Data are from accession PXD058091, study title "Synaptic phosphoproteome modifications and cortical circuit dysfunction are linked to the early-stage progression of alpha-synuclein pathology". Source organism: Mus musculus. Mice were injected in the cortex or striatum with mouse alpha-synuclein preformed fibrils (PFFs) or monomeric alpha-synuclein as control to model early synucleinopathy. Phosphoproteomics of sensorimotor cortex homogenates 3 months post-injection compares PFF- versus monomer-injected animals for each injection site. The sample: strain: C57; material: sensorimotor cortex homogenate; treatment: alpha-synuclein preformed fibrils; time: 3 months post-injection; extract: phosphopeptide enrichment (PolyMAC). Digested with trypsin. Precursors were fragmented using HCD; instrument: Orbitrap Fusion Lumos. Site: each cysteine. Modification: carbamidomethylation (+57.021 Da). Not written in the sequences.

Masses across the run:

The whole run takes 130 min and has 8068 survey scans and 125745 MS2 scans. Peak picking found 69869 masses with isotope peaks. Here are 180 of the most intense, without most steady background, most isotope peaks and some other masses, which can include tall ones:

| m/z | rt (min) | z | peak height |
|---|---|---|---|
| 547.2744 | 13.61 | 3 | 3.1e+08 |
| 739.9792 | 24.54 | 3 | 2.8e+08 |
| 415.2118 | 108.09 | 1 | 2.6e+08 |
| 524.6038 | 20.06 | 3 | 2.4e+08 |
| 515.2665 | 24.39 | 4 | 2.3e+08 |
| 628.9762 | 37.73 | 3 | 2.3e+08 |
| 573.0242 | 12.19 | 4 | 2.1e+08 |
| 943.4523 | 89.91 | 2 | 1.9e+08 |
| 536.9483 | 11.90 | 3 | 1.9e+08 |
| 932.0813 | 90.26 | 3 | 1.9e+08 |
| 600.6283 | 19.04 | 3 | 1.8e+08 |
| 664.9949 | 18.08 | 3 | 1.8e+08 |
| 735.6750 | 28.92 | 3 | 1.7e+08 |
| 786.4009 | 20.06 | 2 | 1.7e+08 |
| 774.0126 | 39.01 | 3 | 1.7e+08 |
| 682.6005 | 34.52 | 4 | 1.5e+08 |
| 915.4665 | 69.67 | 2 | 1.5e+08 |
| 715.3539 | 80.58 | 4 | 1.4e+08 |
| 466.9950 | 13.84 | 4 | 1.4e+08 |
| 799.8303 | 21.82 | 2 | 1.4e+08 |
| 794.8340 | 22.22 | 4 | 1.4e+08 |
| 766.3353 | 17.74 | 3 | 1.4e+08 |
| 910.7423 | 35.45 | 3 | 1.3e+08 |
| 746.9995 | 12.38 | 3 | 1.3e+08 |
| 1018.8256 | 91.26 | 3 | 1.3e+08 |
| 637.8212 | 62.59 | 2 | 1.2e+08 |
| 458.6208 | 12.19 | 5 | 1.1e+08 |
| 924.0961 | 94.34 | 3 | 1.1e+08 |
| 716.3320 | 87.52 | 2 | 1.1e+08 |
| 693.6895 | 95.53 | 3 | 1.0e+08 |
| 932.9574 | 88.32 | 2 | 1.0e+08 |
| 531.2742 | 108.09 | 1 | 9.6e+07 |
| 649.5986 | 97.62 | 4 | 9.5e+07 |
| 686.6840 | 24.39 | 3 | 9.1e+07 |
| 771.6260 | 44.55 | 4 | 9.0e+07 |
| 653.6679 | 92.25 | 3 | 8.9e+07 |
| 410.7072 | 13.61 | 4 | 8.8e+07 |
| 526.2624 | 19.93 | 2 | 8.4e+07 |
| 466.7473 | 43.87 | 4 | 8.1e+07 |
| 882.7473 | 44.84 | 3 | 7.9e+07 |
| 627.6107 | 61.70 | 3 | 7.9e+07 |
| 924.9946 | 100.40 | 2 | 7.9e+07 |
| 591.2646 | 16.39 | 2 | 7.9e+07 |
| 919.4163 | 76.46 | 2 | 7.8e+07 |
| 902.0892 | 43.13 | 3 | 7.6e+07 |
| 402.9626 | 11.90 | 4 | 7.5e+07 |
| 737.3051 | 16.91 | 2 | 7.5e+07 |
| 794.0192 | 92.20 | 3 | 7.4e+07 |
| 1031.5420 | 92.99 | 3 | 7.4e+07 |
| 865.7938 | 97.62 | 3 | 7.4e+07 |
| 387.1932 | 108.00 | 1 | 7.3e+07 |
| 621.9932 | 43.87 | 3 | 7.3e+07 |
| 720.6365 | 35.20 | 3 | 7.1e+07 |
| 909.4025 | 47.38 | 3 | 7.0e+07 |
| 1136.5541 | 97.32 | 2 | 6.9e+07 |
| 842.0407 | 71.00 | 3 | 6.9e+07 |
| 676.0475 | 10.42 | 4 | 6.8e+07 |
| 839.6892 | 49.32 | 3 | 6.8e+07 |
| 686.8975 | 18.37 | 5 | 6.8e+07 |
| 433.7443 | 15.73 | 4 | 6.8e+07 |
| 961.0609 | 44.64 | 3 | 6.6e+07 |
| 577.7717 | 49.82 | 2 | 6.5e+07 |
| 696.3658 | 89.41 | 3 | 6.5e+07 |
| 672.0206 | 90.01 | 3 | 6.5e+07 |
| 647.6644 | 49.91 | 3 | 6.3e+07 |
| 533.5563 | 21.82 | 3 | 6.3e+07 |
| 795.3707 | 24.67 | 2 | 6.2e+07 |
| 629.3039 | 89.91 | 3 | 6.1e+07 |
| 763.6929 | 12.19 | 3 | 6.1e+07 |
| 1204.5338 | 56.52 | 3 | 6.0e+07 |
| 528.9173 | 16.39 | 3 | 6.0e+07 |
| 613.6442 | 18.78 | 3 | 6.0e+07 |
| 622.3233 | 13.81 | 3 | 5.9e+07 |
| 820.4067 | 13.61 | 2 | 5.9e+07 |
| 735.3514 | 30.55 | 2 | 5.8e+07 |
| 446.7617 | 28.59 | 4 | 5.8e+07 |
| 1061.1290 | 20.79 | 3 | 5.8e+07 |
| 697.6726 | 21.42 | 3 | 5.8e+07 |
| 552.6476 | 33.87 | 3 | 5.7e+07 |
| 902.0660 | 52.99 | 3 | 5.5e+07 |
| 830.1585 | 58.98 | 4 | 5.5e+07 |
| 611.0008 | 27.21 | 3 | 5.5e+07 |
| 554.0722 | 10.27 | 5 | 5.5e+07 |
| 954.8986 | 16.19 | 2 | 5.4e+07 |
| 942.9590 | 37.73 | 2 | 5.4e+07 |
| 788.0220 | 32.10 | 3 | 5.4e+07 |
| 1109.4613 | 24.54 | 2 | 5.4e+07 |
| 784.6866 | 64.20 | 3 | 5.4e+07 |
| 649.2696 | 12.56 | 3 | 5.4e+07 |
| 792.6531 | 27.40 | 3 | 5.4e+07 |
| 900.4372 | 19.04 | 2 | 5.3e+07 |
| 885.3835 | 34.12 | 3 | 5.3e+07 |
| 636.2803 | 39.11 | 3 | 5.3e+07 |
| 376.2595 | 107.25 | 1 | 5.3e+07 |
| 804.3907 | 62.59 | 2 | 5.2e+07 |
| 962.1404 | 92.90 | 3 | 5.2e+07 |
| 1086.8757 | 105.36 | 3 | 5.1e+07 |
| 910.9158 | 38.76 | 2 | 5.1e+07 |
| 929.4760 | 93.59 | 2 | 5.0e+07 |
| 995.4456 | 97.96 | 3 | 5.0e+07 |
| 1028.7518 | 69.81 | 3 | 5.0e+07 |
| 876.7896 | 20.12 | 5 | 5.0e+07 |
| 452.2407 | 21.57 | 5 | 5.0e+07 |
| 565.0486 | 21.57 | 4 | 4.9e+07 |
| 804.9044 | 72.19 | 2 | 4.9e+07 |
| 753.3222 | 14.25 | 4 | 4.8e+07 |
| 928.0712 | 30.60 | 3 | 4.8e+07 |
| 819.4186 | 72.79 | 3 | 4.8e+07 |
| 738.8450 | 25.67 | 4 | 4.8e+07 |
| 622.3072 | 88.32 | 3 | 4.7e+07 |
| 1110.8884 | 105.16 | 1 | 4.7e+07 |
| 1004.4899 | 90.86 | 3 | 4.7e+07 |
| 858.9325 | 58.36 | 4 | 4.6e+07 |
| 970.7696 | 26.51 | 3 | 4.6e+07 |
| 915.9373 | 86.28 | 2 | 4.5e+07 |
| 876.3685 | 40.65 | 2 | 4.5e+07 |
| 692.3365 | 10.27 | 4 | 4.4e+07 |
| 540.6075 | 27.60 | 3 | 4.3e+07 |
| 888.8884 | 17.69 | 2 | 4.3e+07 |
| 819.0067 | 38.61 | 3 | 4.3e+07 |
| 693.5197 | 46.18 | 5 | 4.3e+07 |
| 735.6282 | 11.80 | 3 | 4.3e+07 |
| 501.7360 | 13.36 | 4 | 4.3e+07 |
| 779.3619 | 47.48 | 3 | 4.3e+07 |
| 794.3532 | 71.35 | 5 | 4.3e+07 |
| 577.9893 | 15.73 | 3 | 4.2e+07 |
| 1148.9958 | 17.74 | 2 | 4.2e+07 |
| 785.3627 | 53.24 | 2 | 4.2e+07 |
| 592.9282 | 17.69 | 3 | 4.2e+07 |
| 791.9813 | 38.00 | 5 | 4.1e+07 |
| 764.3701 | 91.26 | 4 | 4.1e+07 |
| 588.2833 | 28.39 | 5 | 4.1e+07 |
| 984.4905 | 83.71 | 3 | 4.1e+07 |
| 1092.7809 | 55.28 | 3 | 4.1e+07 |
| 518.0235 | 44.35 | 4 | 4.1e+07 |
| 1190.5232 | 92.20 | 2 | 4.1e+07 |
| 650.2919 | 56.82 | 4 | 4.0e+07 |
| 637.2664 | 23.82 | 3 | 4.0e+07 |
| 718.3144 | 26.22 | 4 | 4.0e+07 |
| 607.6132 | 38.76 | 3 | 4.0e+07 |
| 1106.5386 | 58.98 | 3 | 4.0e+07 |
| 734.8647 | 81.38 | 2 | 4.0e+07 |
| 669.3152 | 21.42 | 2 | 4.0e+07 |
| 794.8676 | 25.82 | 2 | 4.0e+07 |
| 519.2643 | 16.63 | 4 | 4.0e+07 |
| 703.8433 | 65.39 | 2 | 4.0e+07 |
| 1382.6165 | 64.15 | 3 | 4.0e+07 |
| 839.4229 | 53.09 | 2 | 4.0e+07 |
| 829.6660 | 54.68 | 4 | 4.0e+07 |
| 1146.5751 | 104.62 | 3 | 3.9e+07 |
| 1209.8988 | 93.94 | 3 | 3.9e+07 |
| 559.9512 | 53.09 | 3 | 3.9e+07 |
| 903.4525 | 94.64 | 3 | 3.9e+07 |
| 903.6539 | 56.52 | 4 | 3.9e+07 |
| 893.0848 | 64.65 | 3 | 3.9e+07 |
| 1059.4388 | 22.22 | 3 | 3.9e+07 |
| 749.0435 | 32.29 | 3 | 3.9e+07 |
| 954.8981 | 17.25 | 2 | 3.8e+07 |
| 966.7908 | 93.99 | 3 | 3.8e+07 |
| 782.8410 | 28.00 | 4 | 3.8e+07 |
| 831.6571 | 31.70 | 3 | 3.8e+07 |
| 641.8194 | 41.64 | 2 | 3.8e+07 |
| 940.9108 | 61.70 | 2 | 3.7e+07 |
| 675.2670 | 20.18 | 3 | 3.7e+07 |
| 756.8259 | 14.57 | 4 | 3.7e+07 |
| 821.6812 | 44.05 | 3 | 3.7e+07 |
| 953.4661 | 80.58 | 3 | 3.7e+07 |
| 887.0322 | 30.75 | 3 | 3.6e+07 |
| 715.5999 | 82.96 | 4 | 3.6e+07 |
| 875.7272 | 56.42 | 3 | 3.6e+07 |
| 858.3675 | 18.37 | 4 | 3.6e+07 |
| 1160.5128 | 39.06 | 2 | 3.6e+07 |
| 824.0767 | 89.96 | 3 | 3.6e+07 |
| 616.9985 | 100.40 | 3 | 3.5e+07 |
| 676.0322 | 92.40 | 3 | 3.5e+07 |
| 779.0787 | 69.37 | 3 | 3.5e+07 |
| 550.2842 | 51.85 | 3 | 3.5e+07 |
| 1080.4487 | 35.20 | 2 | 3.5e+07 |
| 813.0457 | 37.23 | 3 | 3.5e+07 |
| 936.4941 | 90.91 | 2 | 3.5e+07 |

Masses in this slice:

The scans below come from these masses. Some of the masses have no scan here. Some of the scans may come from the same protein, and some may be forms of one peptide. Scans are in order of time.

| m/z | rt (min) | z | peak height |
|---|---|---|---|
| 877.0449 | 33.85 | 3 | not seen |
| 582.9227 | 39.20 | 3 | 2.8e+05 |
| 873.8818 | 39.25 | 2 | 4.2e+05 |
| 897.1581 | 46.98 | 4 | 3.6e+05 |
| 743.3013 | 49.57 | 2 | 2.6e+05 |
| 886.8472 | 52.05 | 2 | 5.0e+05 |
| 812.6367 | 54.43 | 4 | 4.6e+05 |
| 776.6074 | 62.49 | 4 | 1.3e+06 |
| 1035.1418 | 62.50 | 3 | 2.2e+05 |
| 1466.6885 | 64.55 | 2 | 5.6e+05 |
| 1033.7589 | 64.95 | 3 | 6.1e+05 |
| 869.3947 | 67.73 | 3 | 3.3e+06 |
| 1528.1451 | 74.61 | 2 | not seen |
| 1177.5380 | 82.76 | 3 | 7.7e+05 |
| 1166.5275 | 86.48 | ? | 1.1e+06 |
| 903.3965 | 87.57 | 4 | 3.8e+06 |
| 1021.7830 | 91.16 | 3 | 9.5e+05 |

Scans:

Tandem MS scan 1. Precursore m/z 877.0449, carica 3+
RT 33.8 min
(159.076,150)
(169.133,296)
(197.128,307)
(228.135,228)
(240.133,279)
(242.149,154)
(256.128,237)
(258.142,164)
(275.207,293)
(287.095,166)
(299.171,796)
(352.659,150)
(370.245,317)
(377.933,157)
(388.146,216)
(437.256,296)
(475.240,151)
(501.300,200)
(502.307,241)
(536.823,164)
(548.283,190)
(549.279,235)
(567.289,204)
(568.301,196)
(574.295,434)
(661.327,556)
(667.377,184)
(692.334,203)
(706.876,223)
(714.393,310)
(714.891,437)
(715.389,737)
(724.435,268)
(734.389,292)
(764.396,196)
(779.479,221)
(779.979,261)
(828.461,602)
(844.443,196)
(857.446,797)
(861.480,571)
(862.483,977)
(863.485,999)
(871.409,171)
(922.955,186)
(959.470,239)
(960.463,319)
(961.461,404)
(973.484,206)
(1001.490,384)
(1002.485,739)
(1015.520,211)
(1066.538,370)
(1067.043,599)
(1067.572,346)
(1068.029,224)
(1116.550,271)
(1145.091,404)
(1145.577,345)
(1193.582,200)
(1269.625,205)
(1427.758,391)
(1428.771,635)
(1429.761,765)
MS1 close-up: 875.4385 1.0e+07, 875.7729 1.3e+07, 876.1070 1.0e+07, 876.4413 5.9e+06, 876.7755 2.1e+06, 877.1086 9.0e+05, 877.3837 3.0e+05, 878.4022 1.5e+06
Explained peaks:
574.30,y5
661.33,y6 +S
857.45,y8 +PV
1001.49,y10 +GS
1116.55,y11 +D
922.96,y18²⁺
973.48,y19²⁺ +T
159.08,b2 +AS
First choice: ASS(+79.97)DGEGTMSRPASVDGSPVSPSTNR, likely, 75%; AS(+79.97)SDGEGTMSRPASVDGSPVSPSTNR, long shot, 10%
Positional isomers that this scan does not fully resolve.
Protein: Insulin receptor substrate 1 (Irs1, P35569)

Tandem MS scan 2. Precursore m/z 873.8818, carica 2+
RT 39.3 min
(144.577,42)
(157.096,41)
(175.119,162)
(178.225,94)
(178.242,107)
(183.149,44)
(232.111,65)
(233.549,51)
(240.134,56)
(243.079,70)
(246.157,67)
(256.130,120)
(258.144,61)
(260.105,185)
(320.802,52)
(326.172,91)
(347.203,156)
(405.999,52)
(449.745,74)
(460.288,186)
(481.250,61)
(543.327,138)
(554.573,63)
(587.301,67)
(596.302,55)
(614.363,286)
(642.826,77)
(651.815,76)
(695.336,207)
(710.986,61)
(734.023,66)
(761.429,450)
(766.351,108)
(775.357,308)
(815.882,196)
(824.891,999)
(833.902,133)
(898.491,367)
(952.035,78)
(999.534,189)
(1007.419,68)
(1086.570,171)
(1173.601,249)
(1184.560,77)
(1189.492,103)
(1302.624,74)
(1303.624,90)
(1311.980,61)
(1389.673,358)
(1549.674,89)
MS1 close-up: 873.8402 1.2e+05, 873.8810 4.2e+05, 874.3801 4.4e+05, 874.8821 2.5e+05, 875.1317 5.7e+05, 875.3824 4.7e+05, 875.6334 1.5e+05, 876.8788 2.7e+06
Explained peaks:
175.12,y1 +R
246.16,y2 +A
347.20,y3 +T
460.29,y4 +L
1184.56,y10
260.11,b2 +VC
543.33,y5-H3PO4
614.36,y6-H3PO4
761.43,y7-H3PO4
898.49,y8-H3PO4
449.75,y8-H3PO4²⁺
999.53,y9-H3PO4
1086.57,y10-H3PO4
1173.60,y11-H3PO4
587.30,y11-H3PO4²⁺
1302.62,y12-H3PO4
651.82,y12-H3PO4²⁺
1389.67,y13-H3PO4
695.34,y13-H3PO4²⁺
775.36,y14-H3PO4²⁺
1189.49,b11-H3PO4
232.11,a2
824.89,p-H3PO4²⁺
1303.62,y12-H3PO4 iso1
First choice: VCSESSTHFAT(+79.97)LTAR, near certain, 99%
Protein: Krev interaction trapped protein 1 (Krit1, Q6S5J6)

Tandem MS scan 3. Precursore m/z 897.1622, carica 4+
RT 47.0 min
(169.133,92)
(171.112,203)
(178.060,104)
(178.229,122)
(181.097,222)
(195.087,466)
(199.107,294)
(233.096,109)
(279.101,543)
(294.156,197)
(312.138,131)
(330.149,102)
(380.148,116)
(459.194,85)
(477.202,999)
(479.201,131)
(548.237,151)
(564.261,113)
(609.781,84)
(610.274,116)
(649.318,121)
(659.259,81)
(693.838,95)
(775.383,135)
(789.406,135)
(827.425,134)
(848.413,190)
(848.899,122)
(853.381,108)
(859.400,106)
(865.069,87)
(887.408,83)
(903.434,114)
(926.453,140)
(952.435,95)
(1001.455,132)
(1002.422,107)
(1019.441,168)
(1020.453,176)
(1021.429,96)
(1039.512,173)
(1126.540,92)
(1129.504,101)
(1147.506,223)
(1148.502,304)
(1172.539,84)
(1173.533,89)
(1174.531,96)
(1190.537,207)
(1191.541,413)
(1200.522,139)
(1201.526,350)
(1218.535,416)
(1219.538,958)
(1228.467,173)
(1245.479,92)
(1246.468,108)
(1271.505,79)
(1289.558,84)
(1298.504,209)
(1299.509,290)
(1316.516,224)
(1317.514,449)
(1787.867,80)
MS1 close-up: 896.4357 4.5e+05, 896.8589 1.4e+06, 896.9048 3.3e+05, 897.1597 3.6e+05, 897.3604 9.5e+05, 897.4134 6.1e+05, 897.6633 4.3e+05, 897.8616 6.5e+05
Explained peaks:
827.43,y7
1039.51,y9 +PD
1126.54,y10 +S
564.26,y15³⁺
1001.46,y18²⁺ +VPD
195.09,b2 +GH
294.16,b3 +V
693.84,b13²⁺
649.32,b12-H2O²⁺
First choice: GHVTWSLHGPENATPVPDS(+79.97)PDGKSPDNHSQTLK, toss-up, 40%; GHVTWSLHGPENAT(+79.97)PVPDSPDGKSPDNHSQTLK, long shot, 20%; GHVTWS(+79.97)LHGPENATPVPDSPDGKSPDNHSQTLK, long shot, 15%; GHVT(+79.97)WSLHGPENATPVPDSPDGKSPDNHSQTLK, long shot, 10%
Positional isomers that this scan does not fully resolve.
Protein: Tyrosine-protein phosphatase non-receptor type 12 (Ptpn12, P35831)

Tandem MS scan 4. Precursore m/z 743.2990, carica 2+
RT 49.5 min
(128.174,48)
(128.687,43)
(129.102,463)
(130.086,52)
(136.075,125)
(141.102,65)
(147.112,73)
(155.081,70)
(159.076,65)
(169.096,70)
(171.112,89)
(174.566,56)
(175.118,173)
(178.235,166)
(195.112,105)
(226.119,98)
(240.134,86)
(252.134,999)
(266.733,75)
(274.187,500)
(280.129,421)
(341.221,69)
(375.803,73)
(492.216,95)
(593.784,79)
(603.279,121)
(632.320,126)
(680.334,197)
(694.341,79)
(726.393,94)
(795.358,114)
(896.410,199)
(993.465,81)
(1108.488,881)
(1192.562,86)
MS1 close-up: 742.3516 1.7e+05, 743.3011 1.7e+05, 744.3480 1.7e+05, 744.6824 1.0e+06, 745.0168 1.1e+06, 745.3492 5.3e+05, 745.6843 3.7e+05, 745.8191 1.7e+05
Explained peaks:
175.12,y1 +R
274.19,y2 +V
680.33,y6
795.36,y7 +D
896.41,y8 +T
1108.49,y10 +PD
603.28,y11²⁺ +P
280.13,b3-H3PO4
195.11,internal-PP
First choice: (+42.01)-AS(+79.97)PPDTDGFSDVR, near certain, 99%
Protein: Insulin receptor substrate 1 (Irs1, P35569)

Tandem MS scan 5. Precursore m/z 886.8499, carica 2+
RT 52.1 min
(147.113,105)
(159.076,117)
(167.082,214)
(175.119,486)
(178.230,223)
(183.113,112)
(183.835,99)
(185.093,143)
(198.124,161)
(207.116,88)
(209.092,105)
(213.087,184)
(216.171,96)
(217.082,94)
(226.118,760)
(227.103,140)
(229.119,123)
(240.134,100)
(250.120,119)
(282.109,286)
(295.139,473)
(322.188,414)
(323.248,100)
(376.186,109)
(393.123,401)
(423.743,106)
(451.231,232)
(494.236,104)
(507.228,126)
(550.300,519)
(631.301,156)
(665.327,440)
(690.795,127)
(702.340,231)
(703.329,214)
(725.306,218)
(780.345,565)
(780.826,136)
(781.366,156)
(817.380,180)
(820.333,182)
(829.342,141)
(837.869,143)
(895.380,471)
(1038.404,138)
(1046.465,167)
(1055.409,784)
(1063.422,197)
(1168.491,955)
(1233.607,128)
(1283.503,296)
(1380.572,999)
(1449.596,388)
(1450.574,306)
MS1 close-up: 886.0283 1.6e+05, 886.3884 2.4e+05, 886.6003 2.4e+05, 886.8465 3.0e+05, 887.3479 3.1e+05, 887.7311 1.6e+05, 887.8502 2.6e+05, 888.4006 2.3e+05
Explained peaks:
175.12,y1 +R
322.19,y2 +F
451.23,y3 +E
550.30,y4 +V
665.33,y5 +D
780.35,y6 +D
895.38,y7 +D
1055.41,y8 +C
1168.49,y9 +L
1283.50,y10 +D
1380.57,y11 +P
690.80,y11²⁺
226.12,b2 +PQ
393.12,b3 +S(+79.97)
1449.60,y12-H3PO4
725.31,y12-H3PO4²⁺
209.09,b2-NH3
295.14,b3-H3PO4
198.12,a2
837.87,p-H3PO4²⁺
185.09,internal-PD-CO
213.09,internal-PD
229.12,internal-DL
376.19,internal-VEF
First choice: PQS(+79.97)PDLCDDDVEFR, near certain, 99%
Protein: Septin-4 (Septin4, P28661)

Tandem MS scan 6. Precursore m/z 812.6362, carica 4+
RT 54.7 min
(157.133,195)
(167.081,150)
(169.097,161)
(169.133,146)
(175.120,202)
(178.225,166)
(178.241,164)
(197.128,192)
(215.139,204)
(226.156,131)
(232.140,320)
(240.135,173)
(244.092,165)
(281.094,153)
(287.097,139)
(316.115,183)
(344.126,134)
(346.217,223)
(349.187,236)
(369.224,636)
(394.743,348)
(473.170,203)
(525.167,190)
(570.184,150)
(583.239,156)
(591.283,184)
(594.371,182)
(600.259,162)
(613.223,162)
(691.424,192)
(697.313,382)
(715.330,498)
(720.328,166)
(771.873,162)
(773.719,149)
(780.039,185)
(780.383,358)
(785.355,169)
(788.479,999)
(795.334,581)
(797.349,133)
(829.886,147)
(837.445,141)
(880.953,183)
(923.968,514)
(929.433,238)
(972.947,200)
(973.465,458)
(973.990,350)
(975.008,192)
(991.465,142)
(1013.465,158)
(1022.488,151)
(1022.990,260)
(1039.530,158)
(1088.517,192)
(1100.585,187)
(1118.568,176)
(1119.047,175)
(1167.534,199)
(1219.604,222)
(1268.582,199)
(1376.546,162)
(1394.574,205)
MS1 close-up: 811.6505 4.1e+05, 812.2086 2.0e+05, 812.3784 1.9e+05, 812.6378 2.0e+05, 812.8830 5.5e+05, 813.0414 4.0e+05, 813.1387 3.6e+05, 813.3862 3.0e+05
Explained peaks:
175.12,y1 +R
369.22,y3 +PP
594.37,y5 +PK
691.42,y6 +P
346.22,y6²⁺
788.48,y7 +P
394.74,y7²⁺
771.87,y13²⁺
929.43,y16²⁺ +SID
972.95,y17²⁺ +S
1022.49,y18²⁺ +V
600.26,b6
1100.59,y10-H3PO4
780.38,y14-H3PO4²⁺
923.97,y17-H3PO4²⁺
583.24,b6-NH3
157.13,a2
244.09,internal-ADG
287.10,internal-DGN
1022.99,y18²⁺ iso1
First choice: IADGNEITTGTMVSSIDSEKQDS(+79.97)PPPKPPR, likely, 80%; IADGNEITTGTMVSSIDS(+79.97)EKQDSPPPKPPR, long shot, 10%
Positional isomers that this scan does not fully resolve.
Protein: Tyrosine-protein phosphatase non-receptor type 12 (Ptpn12, P35831)

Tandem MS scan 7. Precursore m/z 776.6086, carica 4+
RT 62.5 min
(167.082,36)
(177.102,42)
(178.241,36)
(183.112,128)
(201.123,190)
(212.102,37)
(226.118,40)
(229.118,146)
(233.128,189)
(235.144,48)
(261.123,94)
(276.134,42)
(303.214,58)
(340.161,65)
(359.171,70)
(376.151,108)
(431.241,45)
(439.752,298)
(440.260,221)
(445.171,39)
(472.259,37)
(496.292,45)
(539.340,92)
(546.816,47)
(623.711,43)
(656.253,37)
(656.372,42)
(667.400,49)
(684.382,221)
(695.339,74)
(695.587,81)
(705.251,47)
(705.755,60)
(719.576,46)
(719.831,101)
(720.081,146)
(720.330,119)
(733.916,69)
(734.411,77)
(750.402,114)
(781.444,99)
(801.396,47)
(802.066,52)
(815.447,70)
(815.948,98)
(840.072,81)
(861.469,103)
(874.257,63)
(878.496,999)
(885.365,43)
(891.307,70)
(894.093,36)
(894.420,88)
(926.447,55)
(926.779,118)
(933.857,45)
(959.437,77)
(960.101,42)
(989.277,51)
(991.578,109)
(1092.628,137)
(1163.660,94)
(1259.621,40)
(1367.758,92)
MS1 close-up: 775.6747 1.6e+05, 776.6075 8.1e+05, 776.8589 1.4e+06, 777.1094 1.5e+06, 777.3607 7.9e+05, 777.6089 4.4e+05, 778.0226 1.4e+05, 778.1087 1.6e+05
Explained peaks:
303.21,y2 +RK
539.34,y4 +VH
667.40,y5 +Q
781.44,y6 +N
878.50,y7 +P
439.75,y7²⁺
991.58,y8 +L
496.29,y8²⁺
1092.63,y9 +T
546.82,y9²⁺
1163.66,y10 +A
1367.76,y12 +GF
684.38,y12²⁺
733.92,y13²⁺ +V
815.45,y14²⁺ +Y
719.58,y24⁴⁺
229.12,b2 +LD
861.47,y7-NH3
431.24,y7-NH3²⁺
201.12,a2
212.10,internal-PN
233.13,internal-PY-CO
261.12,internal-PY
276.13,internal-GFA
340.16,internal-PNQ
376.15,internal-DPY
719.83,y24⁴⁺ iso1
720.08,y24⁴⁺ iso2
720.33,y24⁴⁺ iso3
734.41,y13²⁺ iso1
815.95,y14²⁺ iso1
First choice: LDPYDS(+79.97)SEDDKEYVGFATLPNQVHRK, long shot, 35%; LDPYDSS(+79.97)EDDKEYVGFATLPNQVHRK, long shot, 35%; LDPY(+79.97)DSSEDDKEYVGFATLPNQVHRK, long shot, 20%
Positional isomers that this scan does not fully resolve.
Protein: Septin-4 (Septin4, P28661)

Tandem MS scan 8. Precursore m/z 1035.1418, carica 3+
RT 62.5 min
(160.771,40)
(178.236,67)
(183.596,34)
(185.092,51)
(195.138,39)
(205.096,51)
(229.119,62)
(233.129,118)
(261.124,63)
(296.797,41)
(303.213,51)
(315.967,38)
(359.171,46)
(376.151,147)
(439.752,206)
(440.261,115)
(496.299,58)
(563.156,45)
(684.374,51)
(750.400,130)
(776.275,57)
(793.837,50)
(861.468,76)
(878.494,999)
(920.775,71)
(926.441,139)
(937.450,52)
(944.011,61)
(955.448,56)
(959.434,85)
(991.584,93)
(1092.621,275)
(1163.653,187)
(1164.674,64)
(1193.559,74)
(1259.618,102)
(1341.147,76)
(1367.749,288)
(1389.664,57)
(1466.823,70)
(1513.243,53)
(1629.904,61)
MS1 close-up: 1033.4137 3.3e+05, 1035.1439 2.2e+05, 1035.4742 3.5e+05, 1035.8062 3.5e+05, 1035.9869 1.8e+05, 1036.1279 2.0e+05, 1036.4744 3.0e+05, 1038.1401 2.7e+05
Explained peaks:
303.21,y2 +RK
878.49,y7
439.75,y7²⁺
991.58,y8 +L
496.30,y8²⁺
1092.62,y9 +T
1163.65,y10 +A
1367.75,y12 +GF
684.37,y12²⁺
1466.82,y13 +V
1629.90,y14 +Y
944.01,y16²⁺ +KE
229.12,b2 +LD
861.47,y7-NH3
205.10,internal-GF
233.13,internal-PY-CO
261.12,internal-PY
376.15,internal-DPY
First choice: LDPYDS(+79.97)SEDDKEYVGFATLPNQVHRK, long shot, 30%; LDPYDSS(+79.97)EDDKEYVGFATLPNQVHRK, long shot, 30%; LDPY(+79.97)DSSEDDKEYVGFATLPNQVHRK, long shot, 25%
Positional isomers that this scan does not fully resolve.
Protein: Septin-4 (Septin4, P28661)

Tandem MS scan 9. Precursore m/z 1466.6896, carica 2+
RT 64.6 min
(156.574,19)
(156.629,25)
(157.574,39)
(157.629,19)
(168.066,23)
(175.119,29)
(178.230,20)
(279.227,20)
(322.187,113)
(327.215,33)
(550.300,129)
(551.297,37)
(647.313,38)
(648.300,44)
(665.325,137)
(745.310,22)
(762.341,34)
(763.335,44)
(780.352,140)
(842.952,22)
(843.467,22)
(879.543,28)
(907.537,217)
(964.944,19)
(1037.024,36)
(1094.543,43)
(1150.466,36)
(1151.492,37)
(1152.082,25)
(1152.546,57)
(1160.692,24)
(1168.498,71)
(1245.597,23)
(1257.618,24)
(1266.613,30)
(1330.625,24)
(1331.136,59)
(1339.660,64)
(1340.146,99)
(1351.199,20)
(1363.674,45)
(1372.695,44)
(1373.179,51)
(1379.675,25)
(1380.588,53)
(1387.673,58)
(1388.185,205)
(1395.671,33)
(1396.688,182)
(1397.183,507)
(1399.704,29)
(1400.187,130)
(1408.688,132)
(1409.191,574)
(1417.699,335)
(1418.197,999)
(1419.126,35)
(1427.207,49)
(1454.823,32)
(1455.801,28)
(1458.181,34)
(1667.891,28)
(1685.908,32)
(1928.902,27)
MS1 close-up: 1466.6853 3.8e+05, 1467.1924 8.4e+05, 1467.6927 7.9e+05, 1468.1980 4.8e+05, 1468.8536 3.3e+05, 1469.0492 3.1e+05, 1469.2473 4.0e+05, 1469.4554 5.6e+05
Compared with scan 5, the neutral mass is about 1159.68 Da heavier. Shared peaks include that scan's y1, y2, y4, y5, y6, y9 and y11.
Explained peaks:
175.12,y1 +R
322.19,y2 +F
550.30,y4 +VE
665.33,y5 +D
780.35,y6 +D
1168.50,y9 +LCD
1380.59,y11 +PD
327.22,b3 +VAR
907.54,b8
1160.69,b10 +PR
647.31,y5-H2O
648.30,y5-NH3
762.34,y6-H2O
1454.82,b13-H3PO4
879.54,a8
1417.70,p-H3PO4²⁺
1458.18,p-NH3²⁺
1418.20,p-H3PO4²⁺ iso1
First choice: VARPQILEPRPQS(+79.97)PDLCDDDVEFR, very likely, 90%
Protein: Septin-4 (Septin4, P28661)

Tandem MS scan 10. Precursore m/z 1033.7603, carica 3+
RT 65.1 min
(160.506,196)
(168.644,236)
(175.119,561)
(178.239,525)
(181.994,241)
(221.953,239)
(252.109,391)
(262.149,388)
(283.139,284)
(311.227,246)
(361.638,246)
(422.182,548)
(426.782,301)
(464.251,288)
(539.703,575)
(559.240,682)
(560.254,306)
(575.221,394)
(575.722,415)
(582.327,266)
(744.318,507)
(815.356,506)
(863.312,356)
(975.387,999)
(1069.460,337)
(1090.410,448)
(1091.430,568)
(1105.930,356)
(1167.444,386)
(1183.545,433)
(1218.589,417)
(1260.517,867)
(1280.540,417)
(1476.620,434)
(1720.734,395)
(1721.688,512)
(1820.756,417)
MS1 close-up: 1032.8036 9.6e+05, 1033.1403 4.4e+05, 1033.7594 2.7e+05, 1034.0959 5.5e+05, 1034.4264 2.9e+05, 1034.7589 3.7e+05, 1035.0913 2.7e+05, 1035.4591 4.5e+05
Explained peaks:
175.12,y1 +R
262.15,y2 +S
422.18,y3 +C
559.24,y4 +H
744.32,y6 +GQ
815.36,y7 +A
975.39,y8 +C
1090.41,y9 +D
1260.52,y11 +GL
252.11,b2 +HN
1167.44,b10
1280.54,b11 +L
863.31,b7-H2O
539.70,b9-H2O²⁺
1069.46,b10-H3PO4
575.22,b10-H2O²⁺
575.72,b10-NH3²⁺
First choice: HNS(+79.97)FDTVNTALVEDSEGLDCAGQHCSR, likely, 75%; HNSFDT(+79.97)VNTALVEDSEGLDCAGQHCSR, long shot, 20%
Positional isomers that this scan does not fully resolve.
Protein: Ankyrin repeat- and BTB/POZ domain-containing protein 3 (Abtb3, Q6GQW0)

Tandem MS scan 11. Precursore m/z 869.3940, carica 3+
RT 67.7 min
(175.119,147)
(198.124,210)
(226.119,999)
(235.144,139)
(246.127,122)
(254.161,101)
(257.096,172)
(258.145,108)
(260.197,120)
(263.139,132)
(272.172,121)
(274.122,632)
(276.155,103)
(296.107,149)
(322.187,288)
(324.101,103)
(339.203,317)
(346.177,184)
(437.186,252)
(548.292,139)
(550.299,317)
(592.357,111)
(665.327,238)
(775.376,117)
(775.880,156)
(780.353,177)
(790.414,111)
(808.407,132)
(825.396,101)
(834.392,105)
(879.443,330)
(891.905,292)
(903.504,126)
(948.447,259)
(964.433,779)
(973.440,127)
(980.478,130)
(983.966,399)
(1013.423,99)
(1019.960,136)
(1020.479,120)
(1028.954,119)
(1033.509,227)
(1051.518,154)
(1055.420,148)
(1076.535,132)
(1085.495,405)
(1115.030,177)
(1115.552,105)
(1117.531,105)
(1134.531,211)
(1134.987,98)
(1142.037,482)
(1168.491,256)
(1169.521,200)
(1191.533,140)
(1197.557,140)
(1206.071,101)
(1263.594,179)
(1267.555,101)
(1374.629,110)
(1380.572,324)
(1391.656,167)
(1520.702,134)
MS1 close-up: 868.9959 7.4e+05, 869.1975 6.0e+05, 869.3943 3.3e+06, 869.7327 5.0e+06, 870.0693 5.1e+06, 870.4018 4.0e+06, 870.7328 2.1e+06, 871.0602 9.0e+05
Compared with scan 9, the neutral mass is about 326.20 Da lighter. The peaks in common include that scan's y1, y2, y4, y5, y6, y9 and y11.
Explained peaks:
175.12,y1 +R
322.19,y2 +F
550.30,y4 +VE
665.33,y5 +D
780.35,y6 +D
1055.42,y8 +CD
1168.49,y9 +L
1380.57,y11 +PD
1013.42,y16²⁺
226.12,b2 +PQ
339.20,b3 +I
964.43,y16-H3PO4²⁺
1085.50,y18-H3PO4²⁺
1142.04,y19-H3PO4²⁺
1206.07,y20-H3PO4²⁺
198.12,a2
246.13,internal-LC-CO
254.16,internal-PR
274.12,internal-LC
First choice: PQILEPRPQS(+79.97)PDLCDDDVEFR, near certain, 99%
Protein: Septin-4 (Septin4, P28661)

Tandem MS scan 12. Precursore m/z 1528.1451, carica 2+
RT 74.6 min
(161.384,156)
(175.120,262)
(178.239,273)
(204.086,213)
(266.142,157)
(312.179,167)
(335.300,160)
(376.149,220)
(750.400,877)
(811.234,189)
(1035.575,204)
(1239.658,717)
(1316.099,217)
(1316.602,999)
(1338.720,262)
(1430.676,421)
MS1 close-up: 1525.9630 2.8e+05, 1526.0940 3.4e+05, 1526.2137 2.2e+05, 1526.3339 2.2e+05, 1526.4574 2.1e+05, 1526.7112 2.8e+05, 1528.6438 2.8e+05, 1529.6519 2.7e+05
Explained peaks:
175.12,y1 +R
312.18,y2 +H
750.40,y6
1035.58,y9 +ATL
1239.66,y11 +GF
1338.72,y12 +V
376.15,internal-DPY
First choice: LDPYDS(+79.97)S(+79.97)EDDKEYVGFATLPNQVHR, toss-up, 40%; LDPY(+79.97)DS(+79.97)SEDDKEYVGFATLPNQVHR, long shot, 20%; LDPY(+79.97)DSS(+79.97)EDDKEYVGFATLPNQVHR, long shot, 20%
Positional isomers that this scan does not fully resolve.
Protein: Septin-4 (Septin4, P28661)

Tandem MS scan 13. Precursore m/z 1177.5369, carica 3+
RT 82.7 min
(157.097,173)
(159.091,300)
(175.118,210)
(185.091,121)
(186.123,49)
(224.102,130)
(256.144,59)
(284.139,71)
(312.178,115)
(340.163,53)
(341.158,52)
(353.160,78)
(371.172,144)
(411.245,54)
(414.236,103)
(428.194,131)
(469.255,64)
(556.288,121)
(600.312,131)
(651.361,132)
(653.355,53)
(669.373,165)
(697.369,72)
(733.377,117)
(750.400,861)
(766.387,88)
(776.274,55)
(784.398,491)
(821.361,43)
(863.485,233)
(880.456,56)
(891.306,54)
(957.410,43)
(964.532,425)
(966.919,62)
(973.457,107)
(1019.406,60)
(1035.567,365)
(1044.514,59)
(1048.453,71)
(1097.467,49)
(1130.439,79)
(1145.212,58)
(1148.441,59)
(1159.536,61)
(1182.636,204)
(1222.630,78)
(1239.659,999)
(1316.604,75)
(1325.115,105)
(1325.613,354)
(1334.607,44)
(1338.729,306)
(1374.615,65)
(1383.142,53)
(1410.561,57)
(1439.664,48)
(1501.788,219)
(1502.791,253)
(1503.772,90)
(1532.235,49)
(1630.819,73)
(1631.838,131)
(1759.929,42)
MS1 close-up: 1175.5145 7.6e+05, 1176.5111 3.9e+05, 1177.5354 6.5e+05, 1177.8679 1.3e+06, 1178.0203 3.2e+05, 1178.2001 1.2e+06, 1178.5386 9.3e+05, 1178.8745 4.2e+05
Explained peaks:
175.12,y1 +R
312.18,y2 +H
411.25,y3 +V
750.40,y6 +PNQ
863.49,y7 +L
964.53,y8 +T
1035.57,y9 +A
1182.64,y10 +F
1239.66,y11 +G
1338.73,y12 +V
1501.79,y13 +Y
1630.82,y14 +E
185.09,b2 +SP
371.17,b3 +W
428.19,b4 +G
556.29,b5 +K
669.37,b6 +L
784.40,b7 +D
1044.51,b9 +PY
1159.54,b10 +D
733.38,y6-NH3
1222.63,y11-NH3
1325.12,y23-H3PO4²⁺
353.16,b3-H2O
651.36,b6-H2O
766.39,b7-H2O
157.10,a2
186.12,internal-GK
256.14,internal-PW-CO
284.14,internal-PW
340.16,internal-PNQ
341.16,internal-PWG
414.24,internal-GKLD
469.26,internal-PWGK
697.37,internal-PWGKLD
159.09,Imm-W
1502.79,y13 iso1
First choice: SPWGKLDPYDS(+79.97)SEDDKEYVGFATLPNQVHR, toss-up, 50%; SPWGKLDPYDSS(+79.97)EDDKEYVGFATLPNQVHR, toss-up, 50%
Positional isomers that this scan does not fully resolve.
Protein: Septin-4 (Septin4, P28661)

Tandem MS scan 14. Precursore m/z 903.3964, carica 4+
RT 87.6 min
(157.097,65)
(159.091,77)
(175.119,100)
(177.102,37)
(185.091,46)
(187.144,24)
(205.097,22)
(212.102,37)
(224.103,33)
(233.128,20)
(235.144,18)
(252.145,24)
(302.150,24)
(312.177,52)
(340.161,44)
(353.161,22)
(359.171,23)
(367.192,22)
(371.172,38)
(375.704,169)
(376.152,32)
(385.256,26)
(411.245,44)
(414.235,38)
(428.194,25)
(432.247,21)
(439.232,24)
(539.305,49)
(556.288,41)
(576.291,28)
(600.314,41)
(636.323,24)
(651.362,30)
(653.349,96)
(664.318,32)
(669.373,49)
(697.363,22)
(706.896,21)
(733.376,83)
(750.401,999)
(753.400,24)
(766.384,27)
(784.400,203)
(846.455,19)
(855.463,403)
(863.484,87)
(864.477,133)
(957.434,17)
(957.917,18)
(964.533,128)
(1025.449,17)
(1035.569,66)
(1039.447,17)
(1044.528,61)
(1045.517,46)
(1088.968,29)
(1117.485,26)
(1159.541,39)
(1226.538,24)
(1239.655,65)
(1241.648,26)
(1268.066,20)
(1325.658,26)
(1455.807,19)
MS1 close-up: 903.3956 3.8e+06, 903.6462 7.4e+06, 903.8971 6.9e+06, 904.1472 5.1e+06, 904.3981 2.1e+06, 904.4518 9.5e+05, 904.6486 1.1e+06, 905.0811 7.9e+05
Explained peaks:
175.12,y1 +R
312.18,y2 +H
411.25,y3 +V
539.31,y4 +Q
653.35,y5 +N
750.40,y6 +P
375.70,y6²⁺
863.48,y7 +L
432.25,y7²⁺
964.53,y8 +T
1035.57,y9 +A
1239.66,y11 +GF
185.09,b2 +SP
371.17,b3 +W
428.19,b4 +G
556.29,b5 +K
669.37,b6 +L
784.40,b7 +D
1159.54,b10 +PYD
636.32,y5-NH3
733.38,y6-NH3
367.19,y6-NH3²⁺
846.46,y7-NH3
353.16,b3-H2O
651.36,b6-H2O
766.38,b7-H2O
157.10,a2
177.10,internal-GF-CO
205.10,internal-GF
212.10,internal-PN
340.16,internal-PNQ
376.15,internal-DPY
414.24,internal-GKLD
439.23,internal-PNQV
576.29,internal-PNQVH
697.36,internal-PWGKLD
159.09,Imm-W
First choice: SPWGKLDPYDS(+79.97)S(+79.97)EDDKEYVGFATLPNQVHR, toss-up, 50%; SPWGKLDPYDSS(+79.97)EDDKEY(+79.97)VGFATLPNQVHR, long shot, 25%; SPWGKLDPYDS(+79.97)SEDDKEY(+79.97)VGFATLPNQVHR, long shot, 25%
Positional isomers that this scan does not fully resolve.
Protein: Septin-4 (Septin4, P28661)

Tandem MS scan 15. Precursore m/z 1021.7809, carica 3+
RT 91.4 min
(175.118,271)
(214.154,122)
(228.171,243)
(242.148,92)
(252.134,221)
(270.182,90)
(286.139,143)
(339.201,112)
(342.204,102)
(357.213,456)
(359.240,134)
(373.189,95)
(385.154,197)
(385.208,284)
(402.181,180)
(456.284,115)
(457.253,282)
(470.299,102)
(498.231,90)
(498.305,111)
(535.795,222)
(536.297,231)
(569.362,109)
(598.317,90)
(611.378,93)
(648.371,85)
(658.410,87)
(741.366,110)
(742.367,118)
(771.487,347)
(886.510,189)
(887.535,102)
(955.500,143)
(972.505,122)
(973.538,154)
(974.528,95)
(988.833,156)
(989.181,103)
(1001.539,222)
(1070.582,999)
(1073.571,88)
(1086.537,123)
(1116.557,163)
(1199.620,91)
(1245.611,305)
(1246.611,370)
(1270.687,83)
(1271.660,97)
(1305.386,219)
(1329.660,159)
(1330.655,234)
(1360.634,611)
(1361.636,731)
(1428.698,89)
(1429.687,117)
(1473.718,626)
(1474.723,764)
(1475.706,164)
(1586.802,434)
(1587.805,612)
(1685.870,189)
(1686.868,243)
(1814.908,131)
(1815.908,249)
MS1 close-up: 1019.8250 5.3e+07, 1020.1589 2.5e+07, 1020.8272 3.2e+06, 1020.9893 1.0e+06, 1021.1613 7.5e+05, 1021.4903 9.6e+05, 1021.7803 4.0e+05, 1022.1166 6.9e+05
Explained peaks: nothing assigned
First choice: unknown
A peptide near this m/z would explain some peaks: VKEVLLDEDDDLWIALR [z=2] - y1 175.12, b2 228.17, b3 357.21, y3 359.24, b4 456.28, b5 569.36, y6 771.49, y7 886.51, y8 1001.54, y10 1245.61, y11 1360.63, y12 1473.72, y13 1586.80, y14 1685.87, y15 1814.91

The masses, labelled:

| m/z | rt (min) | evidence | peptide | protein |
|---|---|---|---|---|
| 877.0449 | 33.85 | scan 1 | ASS(+79.97)DGEGTMSRPASVDGSPVSPSTNR (site uncertain) | Irs1 |
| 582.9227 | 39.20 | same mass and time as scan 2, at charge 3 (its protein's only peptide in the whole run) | VCSESSTHFAT(+79.97)LTAR | Krit1 (rests on one peptide) |
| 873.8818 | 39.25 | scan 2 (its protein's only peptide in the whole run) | VCSESSTHFAT(+79.97)LTAR | Krit1 (rests on one peptide) |
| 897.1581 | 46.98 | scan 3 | GHVTWSLHGPENATPVPDS(+79.97)PDGKSPDNHSQTLK (site uncertain) | Ptpn12 |
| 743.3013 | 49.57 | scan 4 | (+42.01)-AS(+79.97)PPDTDGFSDVR | Irs1 |
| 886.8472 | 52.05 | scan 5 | PQS(+79.97)PDLCDDDVEFR | Septin4 |
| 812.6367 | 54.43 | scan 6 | IADGNEITTGTMVSSIDSEKQDS(+79.97)PPPKPPR (site uncertain) | Ptpn12 |
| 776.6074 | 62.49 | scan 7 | LDPYDS(+79.97)SEDDKEYVGFATLPNQVHRK (site uncertain) | Septin4 |
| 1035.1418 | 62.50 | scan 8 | LDPYDS(+79.97)SEDDKEYVGFATLPNQVHRK (site uncertain) | Septin4 |
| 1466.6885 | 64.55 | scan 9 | VARPQILEPRPQS(+79.97)PDLCDDDVEFR | Septin4 |
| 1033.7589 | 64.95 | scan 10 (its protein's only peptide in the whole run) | HNS(+79.97)FDTVNTALVEDSEGLDCAGQHCSR (site uncertain) | Abtb3 (rests on one peptide) |
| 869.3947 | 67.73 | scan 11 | PQILEPRPQS(+79.97)PDLCDDDVEFR | Septin4 |
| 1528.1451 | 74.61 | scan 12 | LDPYDS(+79.97)S(+79.97)EDDKEYVGFATLPNQVHR (site uncertain) | Septin4 |
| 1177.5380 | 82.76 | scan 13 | SPWGKLDPYDS(+79.97)SEDDKEYVGFATLPNQVHR (site uncertain) | Septin4 |
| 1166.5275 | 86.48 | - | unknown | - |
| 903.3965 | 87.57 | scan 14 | SPWGKLDPYDS(+79.97)S(+79.97)EDDKEYVGFATLPNQVHR (site uncertain) | Septin4 |
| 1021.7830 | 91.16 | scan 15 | unknown | - |

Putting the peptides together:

- Scans 1 and 4: 2 peptides of Insulin receptor substrate 1 (Irs1, P35569). These scans cover residues 2-14 and 323-348 of its 1233 residues.
- Scans 3 and 6: 2 peptides of Tyrosine-protein phosphatase non-receptor type 12 (Ptpn12, P35831). These scans cover residues 309-338 and 532-564 of its 775 residues.
- Scans 5, 7, 8, 9, 11, 12, 13 and 14: 6 peptides of Septin-4 (Septin4, P28661). These scans cover residues 56-79 and 107-137 of its 478 residues.